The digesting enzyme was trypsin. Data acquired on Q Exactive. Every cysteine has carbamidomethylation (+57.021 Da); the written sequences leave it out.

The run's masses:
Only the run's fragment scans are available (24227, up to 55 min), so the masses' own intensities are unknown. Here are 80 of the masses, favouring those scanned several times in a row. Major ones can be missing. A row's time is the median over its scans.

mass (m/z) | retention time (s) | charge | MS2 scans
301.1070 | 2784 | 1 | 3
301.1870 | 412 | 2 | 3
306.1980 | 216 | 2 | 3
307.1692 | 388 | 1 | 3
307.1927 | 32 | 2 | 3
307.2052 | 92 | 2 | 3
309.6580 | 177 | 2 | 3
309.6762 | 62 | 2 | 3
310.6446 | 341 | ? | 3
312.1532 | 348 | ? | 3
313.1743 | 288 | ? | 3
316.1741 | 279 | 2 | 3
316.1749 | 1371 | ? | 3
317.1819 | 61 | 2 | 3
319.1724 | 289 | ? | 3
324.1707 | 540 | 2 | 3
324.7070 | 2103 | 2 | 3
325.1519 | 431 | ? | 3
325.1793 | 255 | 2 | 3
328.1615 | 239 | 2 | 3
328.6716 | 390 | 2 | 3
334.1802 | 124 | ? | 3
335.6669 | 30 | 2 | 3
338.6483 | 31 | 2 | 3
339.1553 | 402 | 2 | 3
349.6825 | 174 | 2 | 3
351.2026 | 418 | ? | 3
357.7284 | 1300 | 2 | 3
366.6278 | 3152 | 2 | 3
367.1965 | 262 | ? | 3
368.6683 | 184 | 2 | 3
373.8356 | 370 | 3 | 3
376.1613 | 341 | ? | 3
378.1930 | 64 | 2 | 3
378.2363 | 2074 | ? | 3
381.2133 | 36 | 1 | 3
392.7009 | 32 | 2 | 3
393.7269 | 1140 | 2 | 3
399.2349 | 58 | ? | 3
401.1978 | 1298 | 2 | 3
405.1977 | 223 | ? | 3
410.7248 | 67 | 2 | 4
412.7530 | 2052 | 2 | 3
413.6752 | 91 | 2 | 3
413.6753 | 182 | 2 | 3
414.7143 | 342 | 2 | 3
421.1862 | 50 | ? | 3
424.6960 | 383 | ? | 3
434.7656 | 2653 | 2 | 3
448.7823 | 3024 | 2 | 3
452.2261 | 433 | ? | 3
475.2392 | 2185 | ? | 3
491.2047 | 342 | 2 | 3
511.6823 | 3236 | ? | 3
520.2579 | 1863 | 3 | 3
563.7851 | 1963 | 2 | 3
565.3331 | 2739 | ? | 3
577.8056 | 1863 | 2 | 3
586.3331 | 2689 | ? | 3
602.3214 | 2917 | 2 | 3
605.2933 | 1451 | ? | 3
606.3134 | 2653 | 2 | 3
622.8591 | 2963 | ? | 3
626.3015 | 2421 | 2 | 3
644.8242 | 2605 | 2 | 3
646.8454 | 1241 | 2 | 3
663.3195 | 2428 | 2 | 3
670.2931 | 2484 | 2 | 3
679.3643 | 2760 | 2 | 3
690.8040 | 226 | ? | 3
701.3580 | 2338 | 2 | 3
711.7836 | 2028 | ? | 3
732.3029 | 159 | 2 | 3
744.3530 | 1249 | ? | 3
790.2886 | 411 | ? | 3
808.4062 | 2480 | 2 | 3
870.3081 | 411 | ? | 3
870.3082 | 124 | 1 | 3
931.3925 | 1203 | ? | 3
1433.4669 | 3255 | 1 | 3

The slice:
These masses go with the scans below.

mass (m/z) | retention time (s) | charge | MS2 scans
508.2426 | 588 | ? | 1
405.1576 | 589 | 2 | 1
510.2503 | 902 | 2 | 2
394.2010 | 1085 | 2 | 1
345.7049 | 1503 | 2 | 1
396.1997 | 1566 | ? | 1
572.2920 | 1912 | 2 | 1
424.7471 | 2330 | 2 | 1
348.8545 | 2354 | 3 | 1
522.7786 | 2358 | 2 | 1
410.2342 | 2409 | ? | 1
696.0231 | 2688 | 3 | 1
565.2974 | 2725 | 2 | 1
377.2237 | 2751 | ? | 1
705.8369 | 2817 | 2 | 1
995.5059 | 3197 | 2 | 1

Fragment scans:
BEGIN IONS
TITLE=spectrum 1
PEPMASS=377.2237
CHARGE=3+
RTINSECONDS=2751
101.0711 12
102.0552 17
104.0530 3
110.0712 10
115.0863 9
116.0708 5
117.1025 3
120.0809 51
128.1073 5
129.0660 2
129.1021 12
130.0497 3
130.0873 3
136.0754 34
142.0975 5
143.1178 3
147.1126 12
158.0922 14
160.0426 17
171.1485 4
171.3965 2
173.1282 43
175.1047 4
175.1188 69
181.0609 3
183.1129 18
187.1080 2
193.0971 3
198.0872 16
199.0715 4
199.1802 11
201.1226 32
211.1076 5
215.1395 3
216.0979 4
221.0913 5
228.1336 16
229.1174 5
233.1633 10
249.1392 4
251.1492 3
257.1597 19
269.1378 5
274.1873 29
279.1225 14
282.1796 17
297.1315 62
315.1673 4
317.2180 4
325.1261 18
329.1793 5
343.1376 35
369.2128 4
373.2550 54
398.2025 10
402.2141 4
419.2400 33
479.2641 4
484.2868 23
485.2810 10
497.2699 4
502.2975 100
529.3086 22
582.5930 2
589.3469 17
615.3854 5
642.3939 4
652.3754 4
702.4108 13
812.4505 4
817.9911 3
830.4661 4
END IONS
Match: VTVQSLEVVR
How sure: 0.99
Other contenders: none close
Ion assignments: 101.0711 is imm Q, 102.0552 is imm E, 158.0922 is y1-NH3, 173.1282 is a2, 175.1188 is y1, 183.1129 is b2-H2O, 198.0872 is int. QS-H2O, 201.1226 is b2, 211.1076 is int. EV-H2O, 216.0979 is int. QS, 228.1336 is int. VQ, 229.1174 is int. EV, 257.1597 is y2-NH3, 274.1873 is y2, 282.1796 is b3-H2O, 315.1673 is int. VQS, 329.1793 is int. TVQ, 373.2550 is y3, 484.2868 is y4-H2O, 497.2699 is b5-H2O, 502.2975 is y4, 615.3854 is y5, 702.4108 is y6, 830.4661 is y7

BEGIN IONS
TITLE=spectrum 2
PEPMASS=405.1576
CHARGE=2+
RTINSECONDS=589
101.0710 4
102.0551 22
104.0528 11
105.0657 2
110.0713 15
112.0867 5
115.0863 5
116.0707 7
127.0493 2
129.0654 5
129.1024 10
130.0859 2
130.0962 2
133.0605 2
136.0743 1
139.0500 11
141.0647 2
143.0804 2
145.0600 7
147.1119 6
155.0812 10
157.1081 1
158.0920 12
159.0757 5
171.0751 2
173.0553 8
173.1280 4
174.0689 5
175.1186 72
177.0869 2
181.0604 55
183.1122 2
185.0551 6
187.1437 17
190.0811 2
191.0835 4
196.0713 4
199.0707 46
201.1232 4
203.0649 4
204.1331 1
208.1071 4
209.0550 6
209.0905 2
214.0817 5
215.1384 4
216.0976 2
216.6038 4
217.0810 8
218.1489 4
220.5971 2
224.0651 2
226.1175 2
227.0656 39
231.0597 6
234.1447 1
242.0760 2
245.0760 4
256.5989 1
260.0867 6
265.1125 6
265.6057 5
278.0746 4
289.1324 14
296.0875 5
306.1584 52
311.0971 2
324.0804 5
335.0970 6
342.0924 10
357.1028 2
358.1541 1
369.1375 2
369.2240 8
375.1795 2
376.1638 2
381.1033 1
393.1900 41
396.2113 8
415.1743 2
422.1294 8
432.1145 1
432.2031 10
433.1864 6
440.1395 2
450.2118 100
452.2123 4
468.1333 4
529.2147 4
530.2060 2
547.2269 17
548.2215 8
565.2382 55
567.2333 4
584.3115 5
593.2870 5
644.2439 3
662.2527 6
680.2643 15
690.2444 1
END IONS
Match: EDDGSMR
How sure: 0.98
Other contenders: none close
Ion assignments: 102.0551 is a1, 104.0528 is imm M, 112.0867 is imm R-NH3, 127.0493 is int. GS-H2O, 145.0600 is int. GS, 157.1081 is y1-H2O, 158.0920 is y1-NH3, 173.0553 is int. DG, 175.1186 is y1, 203.0649 is int. DD-CO, 216.6038 is y4-H2O^2, 217.0810 is a2, 227.0656 is b2-H2O, 231.0597 is int. DD, 242.0760 is int. DGS-H2O, 245.0760 is b2, 260.0867 is int. DGS, 289.1324 is y2-NH3, 306.1584 is y2, 342.0924 is b3-H2O, 375.1795 is y3-H2O, 376.1638 is y3-NH3, 393.1900 is y3, 432.2031 is y4-H2O, 433.1864 is y4-NH3, 450.2118 is y4, 547.2269 is y5-H2O, 565.2382 is y5, 662.2527 is y6-H2O, 680.2643 is y6

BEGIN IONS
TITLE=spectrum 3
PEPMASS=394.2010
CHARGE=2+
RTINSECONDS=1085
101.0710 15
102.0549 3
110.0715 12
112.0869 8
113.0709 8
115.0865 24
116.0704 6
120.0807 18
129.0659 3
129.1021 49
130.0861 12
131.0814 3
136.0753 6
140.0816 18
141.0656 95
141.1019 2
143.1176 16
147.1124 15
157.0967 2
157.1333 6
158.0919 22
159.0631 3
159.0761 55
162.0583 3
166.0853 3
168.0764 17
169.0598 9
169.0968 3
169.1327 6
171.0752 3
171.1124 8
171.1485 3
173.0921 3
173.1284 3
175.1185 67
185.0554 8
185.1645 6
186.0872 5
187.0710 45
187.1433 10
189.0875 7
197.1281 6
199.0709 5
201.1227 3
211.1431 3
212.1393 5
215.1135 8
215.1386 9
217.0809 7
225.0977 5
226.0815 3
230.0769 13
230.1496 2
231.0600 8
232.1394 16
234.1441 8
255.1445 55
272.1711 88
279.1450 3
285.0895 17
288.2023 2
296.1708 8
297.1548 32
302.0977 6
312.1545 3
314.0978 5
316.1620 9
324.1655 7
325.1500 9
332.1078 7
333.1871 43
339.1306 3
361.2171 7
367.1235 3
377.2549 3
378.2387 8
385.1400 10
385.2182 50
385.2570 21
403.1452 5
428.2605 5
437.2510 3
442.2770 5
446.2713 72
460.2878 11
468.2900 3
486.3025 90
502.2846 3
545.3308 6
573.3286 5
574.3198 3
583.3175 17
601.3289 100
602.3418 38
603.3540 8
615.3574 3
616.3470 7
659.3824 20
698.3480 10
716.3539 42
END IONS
Match: ADDTIPR
How sure: 0.99
Other contenders: none close
Ion assignments: 112.0869 is imm R-NH3, 158.0919 is y1-NH3, 159.0761 is a2, 169.0598 is b2-H2O, 175.1185 is y1, 187.0710 is b2, 187.1433 is int. TI-CO, 189.0875 is int. DT-CO, 197.1281 is int. TI-H2O, 199.0709 is int. DT-H2O, 211.1431 is int. IP, 215.1386 is int. TI, 217.0809 is int. DT, 231.0600 is int. DD, 255.1445 is y2-NH3, 272.1711 is y2, 302.0977 is b3, 314.0978 is int. DDT-H2O, 332.1078 is int. DDT, 385.2570 is y3, 403.1452 is b4, 468.2900 is y4-H2O, 486.3025 is y4, 583.3175 is y5-H2O, 601.3289 is y5, 698.3480 is y6-H2O, 716.3539 is y6

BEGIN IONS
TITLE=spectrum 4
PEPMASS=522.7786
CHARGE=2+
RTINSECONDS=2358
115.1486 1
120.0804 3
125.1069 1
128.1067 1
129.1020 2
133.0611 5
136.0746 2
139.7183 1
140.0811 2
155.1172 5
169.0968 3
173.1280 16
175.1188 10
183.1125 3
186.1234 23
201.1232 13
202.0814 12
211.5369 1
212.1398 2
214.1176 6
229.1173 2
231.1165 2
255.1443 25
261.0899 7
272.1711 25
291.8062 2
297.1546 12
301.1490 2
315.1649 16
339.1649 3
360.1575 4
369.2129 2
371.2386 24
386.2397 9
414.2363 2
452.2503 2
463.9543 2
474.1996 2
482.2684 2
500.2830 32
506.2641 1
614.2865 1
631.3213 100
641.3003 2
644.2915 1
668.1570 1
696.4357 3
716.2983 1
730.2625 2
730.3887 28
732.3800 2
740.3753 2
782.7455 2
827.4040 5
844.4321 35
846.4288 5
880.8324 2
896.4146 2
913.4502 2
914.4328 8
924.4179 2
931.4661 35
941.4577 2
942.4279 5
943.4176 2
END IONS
Match: LSNVMEVPR
How sure: 0.99
Other contenders: none close
Ion assignments: 173.1280 is a2, 175.1188 is y1, 183.1125 is b2-H2O, 186.1234 is int. NV-CO, 201.1232 is b2, 202.0814 is int. SN, 214.1176 is int. NV, 229.1173 is int. EV, 231.1165 is int. VM, 255.1443 is y2-NH3, 261.0899 is int. ME, 272.1711 is y2, 297.1546 is b3-H2O, 301.1490 is int. SNV, 315.1649 is b3, 360.1575 is int. VME, 371.2386 is y3, 386.2397 is a4, 414.2363 is b4, 474.1996 is int. NVME, 482.2684 is y4-H2O, 500.2830 is y4, 631.3213 is y5, 730.3887 is y6, 827.4040 is y7-NH3, 844.4321 is y7, 913.4502 is y8-H2O, 914.4328 is y8-NH3, 931.4661 is y8

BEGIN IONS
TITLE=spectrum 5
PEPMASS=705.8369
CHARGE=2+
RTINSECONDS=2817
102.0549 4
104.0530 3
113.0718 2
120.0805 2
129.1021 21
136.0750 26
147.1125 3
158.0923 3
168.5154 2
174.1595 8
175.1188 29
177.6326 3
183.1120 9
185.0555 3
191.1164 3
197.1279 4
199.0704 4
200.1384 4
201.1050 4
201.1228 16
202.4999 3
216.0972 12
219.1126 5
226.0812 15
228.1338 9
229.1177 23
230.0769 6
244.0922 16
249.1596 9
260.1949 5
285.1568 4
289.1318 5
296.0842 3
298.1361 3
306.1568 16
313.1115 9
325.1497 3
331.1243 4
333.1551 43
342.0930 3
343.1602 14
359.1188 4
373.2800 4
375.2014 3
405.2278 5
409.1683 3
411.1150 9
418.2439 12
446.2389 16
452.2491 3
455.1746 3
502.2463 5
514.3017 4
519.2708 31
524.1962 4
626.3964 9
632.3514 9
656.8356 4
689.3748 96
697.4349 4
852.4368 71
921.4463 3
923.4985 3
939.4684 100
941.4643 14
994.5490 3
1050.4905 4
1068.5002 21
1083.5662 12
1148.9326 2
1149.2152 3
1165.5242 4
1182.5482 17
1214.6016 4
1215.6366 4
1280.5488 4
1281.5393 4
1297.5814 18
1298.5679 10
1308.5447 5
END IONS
Match: LDNESYGINVMR
How sure: 0.99
Other contenders: none close
Ion assignments: 102.0549 is imm E, 104.0530 is imm M, 136.0750 is imm Y, 158.0923 is y1-NH3, 175.1188 is y1, 200.1384 is int. IN-CO, 201.1228 is a2, 216.0972 is int. NE-CO, 226.0812 is int. NE-H2O, 228.1338 is int. IN, 229.1177 is b2, 230.0769 is int. DN, 244.0922 is int. NE, 285.1568 is int. GIN, 289.1318 is y2-NH3, 306.1568 is y2, 313.1115 is int. NES-H2O, 325.1497 is b3-H2O, 331.1243 is int. NES, 343.1602 is b3, 359.1188 is int. DNE, 405.2278 is y3, 455.1746 is b4-NH3, 502.2463 is y4-NH3, 519.2708 is y4, 632.3514 is y5, 689.3748 is y6, 852.4368 is y7, 939.4684 is y8, 1050.4905 is y9-H2O, 1068.5002 is y9, 1165.5242 is y10-NH3, 1182.5482 is y10, 1280.5488 is y11-NH3, 1297.5814 is y11

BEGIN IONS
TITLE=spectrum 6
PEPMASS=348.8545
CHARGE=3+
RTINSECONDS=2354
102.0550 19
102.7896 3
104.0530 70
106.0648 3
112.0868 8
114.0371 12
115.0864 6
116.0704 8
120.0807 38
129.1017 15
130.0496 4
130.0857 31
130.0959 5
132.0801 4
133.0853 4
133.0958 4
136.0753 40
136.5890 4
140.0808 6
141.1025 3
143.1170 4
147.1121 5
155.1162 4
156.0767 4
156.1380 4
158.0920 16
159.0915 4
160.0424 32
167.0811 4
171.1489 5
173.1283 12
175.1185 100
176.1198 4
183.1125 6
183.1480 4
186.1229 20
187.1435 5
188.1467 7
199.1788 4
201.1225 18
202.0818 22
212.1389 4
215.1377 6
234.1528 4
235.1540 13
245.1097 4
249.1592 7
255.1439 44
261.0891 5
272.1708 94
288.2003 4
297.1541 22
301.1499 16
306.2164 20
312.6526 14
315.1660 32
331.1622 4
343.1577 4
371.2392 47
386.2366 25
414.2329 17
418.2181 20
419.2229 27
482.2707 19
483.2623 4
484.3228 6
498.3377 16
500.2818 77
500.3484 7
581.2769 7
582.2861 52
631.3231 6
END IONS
The same neutral mass as scan 4, in a different charge state and at about the same time. The peaks in common include that scan's b2, b3, b4, y1, y2, y3, y4 and y5.
Match: LSNVMEVPR
How sure: 0.99
Other contenders: none close
Ion assignments: 102.0550 is imm E, 104.0530 is imm M, 112.0868 is imm R-NH3, 136.5890 is y2^2, 158.0920 is y1-NH3, 173.1283 is a2, 175.1185 is y1, 176.1198 is y1 isotope, 183.1125 is b2-H2O, 186.1229 is y3^2, 201.1225 is b2, 202.0818 is int. SN, 255.1439 is y2-NH3, 261.0891 is int. ME, 272.1708 is y2, 297.1541 is b3-H2O, 301.1499 is int. SNV, 315.1660 is b3, 371.2392 is y3, 386.2366 is a4, 414.2329 is b4, 482.2707 is y4-H2O, 500.2818 is y4, 631.3231 is y5

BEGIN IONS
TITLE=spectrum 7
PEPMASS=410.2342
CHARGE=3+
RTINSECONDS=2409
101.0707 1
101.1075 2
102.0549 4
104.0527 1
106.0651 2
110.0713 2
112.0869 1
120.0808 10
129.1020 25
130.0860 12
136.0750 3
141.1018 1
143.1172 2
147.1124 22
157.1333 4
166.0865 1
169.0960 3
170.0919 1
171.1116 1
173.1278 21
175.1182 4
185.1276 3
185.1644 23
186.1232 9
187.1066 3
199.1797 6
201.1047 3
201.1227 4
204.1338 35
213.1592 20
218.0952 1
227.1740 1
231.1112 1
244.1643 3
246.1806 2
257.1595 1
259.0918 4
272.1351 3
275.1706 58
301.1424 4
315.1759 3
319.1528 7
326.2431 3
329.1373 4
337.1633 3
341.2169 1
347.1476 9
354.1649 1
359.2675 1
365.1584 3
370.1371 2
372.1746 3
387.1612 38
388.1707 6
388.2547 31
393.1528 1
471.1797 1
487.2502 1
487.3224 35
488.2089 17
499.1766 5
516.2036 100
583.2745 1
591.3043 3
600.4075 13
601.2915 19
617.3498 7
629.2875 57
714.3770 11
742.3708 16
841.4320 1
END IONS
Match: RDDEIIVIAGK
How sure: 0.99
Other contenders: none close
Ion assignments: 101.1075 is imm K, 102.0549 is imm E, 112.0869 is imm R-NH3, 129.1020 is y1-H2O, 130.0860 is y1-NH3, 147.1124 is y1, 157.1333 is int. IA-CO, 185.1276 is int. IA, 185.1644 is int. IV-CO, 186.1232 is y2-H2O, 187.1066 is y2-NH3, 199.1797 is int. II-CO, 204.1338 is y2, 213.1592 is int. IV, 227.1740 is int. II, 244.1643 is y5^2, 257.1595 is y3-H2O, 272.1351 is b2, 275.1706 is y3, 326.2431 is int. IIV, 341.2169 is int. VIAG, 370.1371 is b3-NH3, 387.1612 is b3, 388.2547 is y4, 487.3224 is y5, 488.2089 is a4, 499.1766 is b4-NH3, 516.2036 is b4, 600.4075 is y6, 601.2915 is a5, 629.2875 is b5, 714.3770 is a6, 742.3708 is b6, 841.4320 is b7

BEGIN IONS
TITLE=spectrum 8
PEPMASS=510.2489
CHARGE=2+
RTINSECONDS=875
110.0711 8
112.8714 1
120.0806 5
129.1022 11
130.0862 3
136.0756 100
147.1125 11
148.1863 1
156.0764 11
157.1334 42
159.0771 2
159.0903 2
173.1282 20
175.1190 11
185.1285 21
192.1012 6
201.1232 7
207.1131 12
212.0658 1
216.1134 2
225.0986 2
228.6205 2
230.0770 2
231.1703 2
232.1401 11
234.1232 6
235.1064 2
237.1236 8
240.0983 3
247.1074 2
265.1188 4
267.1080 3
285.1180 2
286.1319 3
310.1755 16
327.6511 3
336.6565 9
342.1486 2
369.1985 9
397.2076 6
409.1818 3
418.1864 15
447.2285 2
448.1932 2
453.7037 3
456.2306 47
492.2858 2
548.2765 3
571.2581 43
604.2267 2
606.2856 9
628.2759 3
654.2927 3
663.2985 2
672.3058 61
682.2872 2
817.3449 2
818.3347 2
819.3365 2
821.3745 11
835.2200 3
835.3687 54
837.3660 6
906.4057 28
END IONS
Match: LAYTDSHGR
How sure: 0.99
Other contenders: none close
Ion assignments: 110.0711 is imm H, 136.0756 is imm Y, 157.1334 is a2, 175.1190 is y1, 185.1285 is b2, 207.1131 is int. AY-CO, 225.0986 is int. SH, 228.6205 is y4^2, 232.1401 is y2, 235.1064 is int. AY, 237.1236 is int. YT-CO, 247.1074 is int. YT-H2O, 265.1188 is int. YT, 286.1319 is y5^2, 327.6511 is y6-H2O^2, 336.6565 is y6^2, 369.1985 is y3, 409.1818 is y7-H2O^2, 418.1864 is y7^2, 453.7037 is y8^2, 456.2306 is y4, 571.2581 is y5, 654.2927 is y6-H2O, 672.3058 is y6, 818.3347 is y7-NH3, 819.3365 is y7-NH3 isotope, 835.3687 is y7, 906.4057 is y8

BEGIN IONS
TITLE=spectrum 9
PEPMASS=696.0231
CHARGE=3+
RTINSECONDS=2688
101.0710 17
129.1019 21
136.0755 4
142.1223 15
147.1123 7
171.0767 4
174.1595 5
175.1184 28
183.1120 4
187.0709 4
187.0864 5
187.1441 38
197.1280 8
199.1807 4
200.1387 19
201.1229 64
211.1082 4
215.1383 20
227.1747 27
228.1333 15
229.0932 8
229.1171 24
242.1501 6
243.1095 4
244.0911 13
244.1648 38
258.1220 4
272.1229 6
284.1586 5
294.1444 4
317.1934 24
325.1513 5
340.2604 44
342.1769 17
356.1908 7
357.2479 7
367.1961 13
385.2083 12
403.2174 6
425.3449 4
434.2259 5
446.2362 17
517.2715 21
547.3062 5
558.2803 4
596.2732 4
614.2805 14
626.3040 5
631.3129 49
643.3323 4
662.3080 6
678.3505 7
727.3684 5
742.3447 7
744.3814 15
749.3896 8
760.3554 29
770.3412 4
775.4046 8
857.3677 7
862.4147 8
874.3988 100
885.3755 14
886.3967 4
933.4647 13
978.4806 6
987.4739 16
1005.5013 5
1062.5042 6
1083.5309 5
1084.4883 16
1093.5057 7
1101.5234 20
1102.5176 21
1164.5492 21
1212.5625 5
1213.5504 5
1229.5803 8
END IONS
Match: unassigned

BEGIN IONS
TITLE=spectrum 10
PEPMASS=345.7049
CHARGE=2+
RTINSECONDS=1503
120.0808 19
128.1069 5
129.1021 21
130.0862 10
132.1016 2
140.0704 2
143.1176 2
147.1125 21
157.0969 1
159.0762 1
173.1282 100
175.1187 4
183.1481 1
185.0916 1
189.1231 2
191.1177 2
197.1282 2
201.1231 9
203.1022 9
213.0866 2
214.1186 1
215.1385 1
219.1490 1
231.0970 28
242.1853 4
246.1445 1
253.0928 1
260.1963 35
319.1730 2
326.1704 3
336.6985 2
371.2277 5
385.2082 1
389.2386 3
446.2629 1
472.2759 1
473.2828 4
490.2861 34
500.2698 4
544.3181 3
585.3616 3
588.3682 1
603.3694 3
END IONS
Match: no reliable match

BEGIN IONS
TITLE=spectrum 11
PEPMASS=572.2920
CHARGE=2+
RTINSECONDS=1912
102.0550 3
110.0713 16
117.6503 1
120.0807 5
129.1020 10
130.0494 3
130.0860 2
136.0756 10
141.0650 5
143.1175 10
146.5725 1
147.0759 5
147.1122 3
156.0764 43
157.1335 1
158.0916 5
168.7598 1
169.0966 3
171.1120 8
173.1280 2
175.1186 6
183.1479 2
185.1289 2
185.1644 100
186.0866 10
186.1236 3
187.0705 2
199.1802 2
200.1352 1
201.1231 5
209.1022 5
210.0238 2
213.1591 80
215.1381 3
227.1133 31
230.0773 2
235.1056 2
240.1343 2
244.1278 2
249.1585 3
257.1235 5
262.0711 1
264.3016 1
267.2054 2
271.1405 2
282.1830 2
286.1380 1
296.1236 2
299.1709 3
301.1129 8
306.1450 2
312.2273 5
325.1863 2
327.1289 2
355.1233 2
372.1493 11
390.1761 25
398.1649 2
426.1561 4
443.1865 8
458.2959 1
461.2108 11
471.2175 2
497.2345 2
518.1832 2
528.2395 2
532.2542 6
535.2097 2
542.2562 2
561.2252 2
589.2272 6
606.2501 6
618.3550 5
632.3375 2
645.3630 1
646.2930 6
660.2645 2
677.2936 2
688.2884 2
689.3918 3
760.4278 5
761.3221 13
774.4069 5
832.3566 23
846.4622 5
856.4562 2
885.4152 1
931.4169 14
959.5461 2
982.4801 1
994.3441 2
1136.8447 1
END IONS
Match: VLVADNAAYAH
How sure: 0.99
Other contenders: none close
Ion assignments: 110.0713 is imm H, 136.0756 is imm Y, 143.1175 is int. VA-CO, 156.0764 is y1, 158.0916 is int. NA-CO, 171.1120 is int. VA, 185.1644 is a2, 186.0866 is int. NA, 187.0705 is int. AD, 209.1022 is y2-H2O, 213.1591 is b2, 227.1133 is y2, 230.0773 is int. DN, 235.1056 is int. AY, 257.1235 is int. NAA, 286.1380 is int. VAD, 301.1129 is int. ADN, 306.1450 is int. AAY, 312.2273 is b3, 372.1493 is int. ADNA, 390.1761 is y3, 461.2108 is y4, 532.2542 is y5, 646.2930 is y6, 761.3221 is y7, 832.3566 is y8, 931.4169 is y9

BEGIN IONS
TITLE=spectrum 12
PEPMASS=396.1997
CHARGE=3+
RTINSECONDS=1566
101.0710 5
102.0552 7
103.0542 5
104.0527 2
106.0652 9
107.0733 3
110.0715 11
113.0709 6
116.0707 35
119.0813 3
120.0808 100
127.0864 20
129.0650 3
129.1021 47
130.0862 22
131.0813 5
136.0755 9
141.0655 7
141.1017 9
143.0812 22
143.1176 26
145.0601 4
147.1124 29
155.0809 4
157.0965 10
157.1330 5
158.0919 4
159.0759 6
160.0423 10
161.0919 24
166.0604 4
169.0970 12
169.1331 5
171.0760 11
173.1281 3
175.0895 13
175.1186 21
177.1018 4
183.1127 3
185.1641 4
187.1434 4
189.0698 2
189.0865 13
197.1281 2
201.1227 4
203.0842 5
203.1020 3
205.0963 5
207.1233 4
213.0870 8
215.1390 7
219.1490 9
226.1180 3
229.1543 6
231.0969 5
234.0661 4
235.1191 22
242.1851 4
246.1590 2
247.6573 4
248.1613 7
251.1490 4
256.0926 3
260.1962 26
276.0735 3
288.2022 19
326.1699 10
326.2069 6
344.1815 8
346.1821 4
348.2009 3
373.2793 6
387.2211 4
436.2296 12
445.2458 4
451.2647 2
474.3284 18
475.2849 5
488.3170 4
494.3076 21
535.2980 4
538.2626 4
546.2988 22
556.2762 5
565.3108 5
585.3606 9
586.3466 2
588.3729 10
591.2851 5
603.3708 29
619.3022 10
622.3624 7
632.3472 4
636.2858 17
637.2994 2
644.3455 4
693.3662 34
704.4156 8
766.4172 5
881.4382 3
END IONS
Match: FGTDGSGAPHLK
How sure: 0.99
Other contenders: none close
Ion assignments: 110.0715 is imm H, 120.0808 is imm F, 129.1021 is y1-H2O, 130.0862 is y1-NH3, 147.1124 is y1, 177.1018 is a2, 205.0963 is b2, 226.1180 is int. GAP, 242.1851 is y2-H2O, 247.6573 is y4^2, 260.1962 is y2, 348.2009 is int. PHL, 494.3076 is y4, 622.3624 is y6, 766.4172 is y8, 881.4382 is y9

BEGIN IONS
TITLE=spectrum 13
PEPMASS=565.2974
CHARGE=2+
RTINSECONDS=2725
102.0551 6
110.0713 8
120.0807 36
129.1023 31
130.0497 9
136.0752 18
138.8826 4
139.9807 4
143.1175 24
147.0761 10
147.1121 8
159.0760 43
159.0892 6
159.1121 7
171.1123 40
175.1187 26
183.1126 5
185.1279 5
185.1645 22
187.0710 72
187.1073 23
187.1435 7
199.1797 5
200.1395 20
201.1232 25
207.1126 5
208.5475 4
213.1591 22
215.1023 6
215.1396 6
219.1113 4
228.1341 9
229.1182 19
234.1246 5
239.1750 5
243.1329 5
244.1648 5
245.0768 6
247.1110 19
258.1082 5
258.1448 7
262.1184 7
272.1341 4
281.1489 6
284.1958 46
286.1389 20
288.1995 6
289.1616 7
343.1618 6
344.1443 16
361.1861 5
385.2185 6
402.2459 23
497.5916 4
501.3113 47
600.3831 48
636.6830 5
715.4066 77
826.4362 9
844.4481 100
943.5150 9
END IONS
Match: DAVEDVVLNR
How sure: 0.99
Other contenders: none close
Ion assignments: 102.0551 is imm E, 143.1175 is int. AV-CO, 159.0760 is a2, 171.1123 is int. AV, 175.1187 is y1, 185.1645 is int. VL-CO, 187.0710 is b2, 187.1073 is int. DV-CO, 200.1395 is int. LN-CO, 201.1232 is int. VE-CO, 213.1591 is int. VL, 215.1023 is int. DV, 228.1341 is int. LN, 229.1182 is int. VE, 245.0768 is int. ED, 258.1448 is a3, 272.1341 is y2-NH3, 286.1389 is b3, 289.1616 is y2, 344.1443 is int. VED, 385.2185 is y3-NH3, 402.2459 is y3, 501.3113 is y4, 600.3831 is y5, 715.4066 is y6, 826.4362 is y7-H2O, 844.4481 is y7, 943.5150 is y8

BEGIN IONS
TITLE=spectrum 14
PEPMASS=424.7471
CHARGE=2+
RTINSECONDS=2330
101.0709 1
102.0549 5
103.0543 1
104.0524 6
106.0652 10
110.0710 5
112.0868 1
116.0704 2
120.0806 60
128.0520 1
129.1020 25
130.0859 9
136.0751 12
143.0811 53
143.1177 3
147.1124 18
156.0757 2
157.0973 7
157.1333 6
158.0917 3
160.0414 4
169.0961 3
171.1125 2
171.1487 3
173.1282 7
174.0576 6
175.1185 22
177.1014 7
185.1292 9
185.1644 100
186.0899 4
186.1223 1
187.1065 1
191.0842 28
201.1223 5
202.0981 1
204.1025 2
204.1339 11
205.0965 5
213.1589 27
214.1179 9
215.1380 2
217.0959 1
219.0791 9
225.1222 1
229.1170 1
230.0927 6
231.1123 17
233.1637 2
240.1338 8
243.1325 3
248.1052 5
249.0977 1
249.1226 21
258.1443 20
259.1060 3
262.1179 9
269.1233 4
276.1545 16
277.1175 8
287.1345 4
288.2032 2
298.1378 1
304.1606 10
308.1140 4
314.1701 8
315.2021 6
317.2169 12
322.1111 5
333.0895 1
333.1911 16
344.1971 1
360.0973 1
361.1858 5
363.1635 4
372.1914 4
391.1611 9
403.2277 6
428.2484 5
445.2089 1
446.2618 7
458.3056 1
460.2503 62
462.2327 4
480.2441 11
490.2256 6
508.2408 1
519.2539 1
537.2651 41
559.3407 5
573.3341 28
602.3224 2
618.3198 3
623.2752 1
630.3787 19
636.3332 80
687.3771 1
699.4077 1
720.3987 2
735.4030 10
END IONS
Match: LVVGGFEK
How sure: 0.98
Other contenders: none close
Ion assignments: 102.0549 is imm E, 120.0806 is imm F, 129.1020 is y1-H2O, 130.0859 is y1-NH3, 147.1124 is y1, 157.0973 is int. VG, 177.1014 is int. GF-CO, 185.1644 is a2, 205.0965 is int. GF, 213.1589 is b2, 214.1179 is int. VGG, 249.1226 is int. FE-CO, 258.1443 is y2-H2O, 259.1060 is int. FE-H2O, 262.1179 is int. GGF, 276.1545 is y2, 277.1175 is int. FE, 361.1858 is int. VGGF, 391.1611 is int. GGFE, 462.2327 is y4-H2O, 480.2441 is y4, 519.2539 is y5-H2O, 537.2651 is y5, 573.3341 is b6, 618.3198 is y6-H2O, 636.3332 is y6, 735.4030 is y7

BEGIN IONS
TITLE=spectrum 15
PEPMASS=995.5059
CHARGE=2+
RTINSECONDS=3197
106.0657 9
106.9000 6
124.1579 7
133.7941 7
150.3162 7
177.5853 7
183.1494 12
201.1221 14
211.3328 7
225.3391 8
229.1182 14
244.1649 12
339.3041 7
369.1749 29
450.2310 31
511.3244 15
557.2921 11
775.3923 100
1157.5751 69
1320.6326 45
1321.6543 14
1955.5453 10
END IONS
Match: DIASLGIYPAVDPLDSTSR
How sure: 0.90
Other contenders: none close
Ion assignments: 201.1221 is a2, 229.1182 is b2, 369.1749 is b4-H2O, 450.2310 is y4, 557.2921 is b6, 775.3923 is y7, 1157.5751 is y11, 1320.6326 is y12

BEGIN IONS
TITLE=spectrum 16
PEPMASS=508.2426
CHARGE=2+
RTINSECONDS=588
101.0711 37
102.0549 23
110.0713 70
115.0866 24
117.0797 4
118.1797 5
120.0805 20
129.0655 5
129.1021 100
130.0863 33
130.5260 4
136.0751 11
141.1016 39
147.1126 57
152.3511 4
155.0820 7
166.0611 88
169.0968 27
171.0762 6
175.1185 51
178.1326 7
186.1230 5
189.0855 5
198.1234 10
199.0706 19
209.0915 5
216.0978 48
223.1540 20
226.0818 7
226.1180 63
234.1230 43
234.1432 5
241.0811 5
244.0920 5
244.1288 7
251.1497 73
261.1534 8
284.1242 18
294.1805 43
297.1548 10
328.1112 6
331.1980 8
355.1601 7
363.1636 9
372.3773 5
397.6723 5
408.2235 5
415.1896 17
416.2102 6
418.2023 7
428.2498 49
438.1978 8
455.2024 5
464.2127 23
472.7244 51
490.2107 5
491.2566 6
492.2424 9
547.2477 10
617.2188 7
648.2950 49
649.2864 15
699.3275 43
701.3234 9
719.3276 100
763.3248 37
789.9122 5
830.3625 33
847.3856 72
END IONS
Match: APQATEQDR
How sure: 0.99
Other contenders: none close
Ion assignments: 101.0711 is imm Q, 102.0549 is imm E, 141.1016 is a2, 169.0968 is b2, 175.1185 is y1, 297.1548 is b3, 415.1896 is y7-H2O^2, 418.2023 is y3, 464.2127 is y8-NH3^2, 472.7244 is y8^2, 547.2477 is y4, 648.2950 is y5, 701.3234 is y6-H2O, 719.3276 is y6, 830.3625 is y7-NH3, 847.3856 is y7

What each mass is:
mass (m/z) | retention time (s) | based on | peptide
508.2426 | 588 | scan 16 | APQATEQDR
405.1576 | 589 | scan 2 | EDDGSMR
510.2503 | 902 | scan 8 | LAYTDSHGR
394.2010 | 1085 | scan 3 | ADDTIPR
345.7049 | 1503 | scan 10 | unlabelled
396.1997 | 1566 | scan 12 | FGTDGSGAPHLK
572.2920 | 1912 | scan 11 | VLVADNAAYAH
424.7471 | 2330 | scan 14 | LVVGGFEK
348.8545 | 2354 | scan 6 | LSNVMEVPR
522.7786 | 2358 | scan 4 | LSNVMEVPR
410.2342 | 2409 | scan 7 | RDDEIIVIAGK
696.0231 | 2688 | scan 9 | unlabelled
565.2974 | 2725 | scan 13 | DAVEDVVLNR
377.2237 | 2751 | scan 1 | VTVQSLEVVR
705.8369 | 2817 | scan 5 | LDNESYGINVMR
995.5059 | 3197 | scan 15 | DIASLGIYPAVDPLDSTSR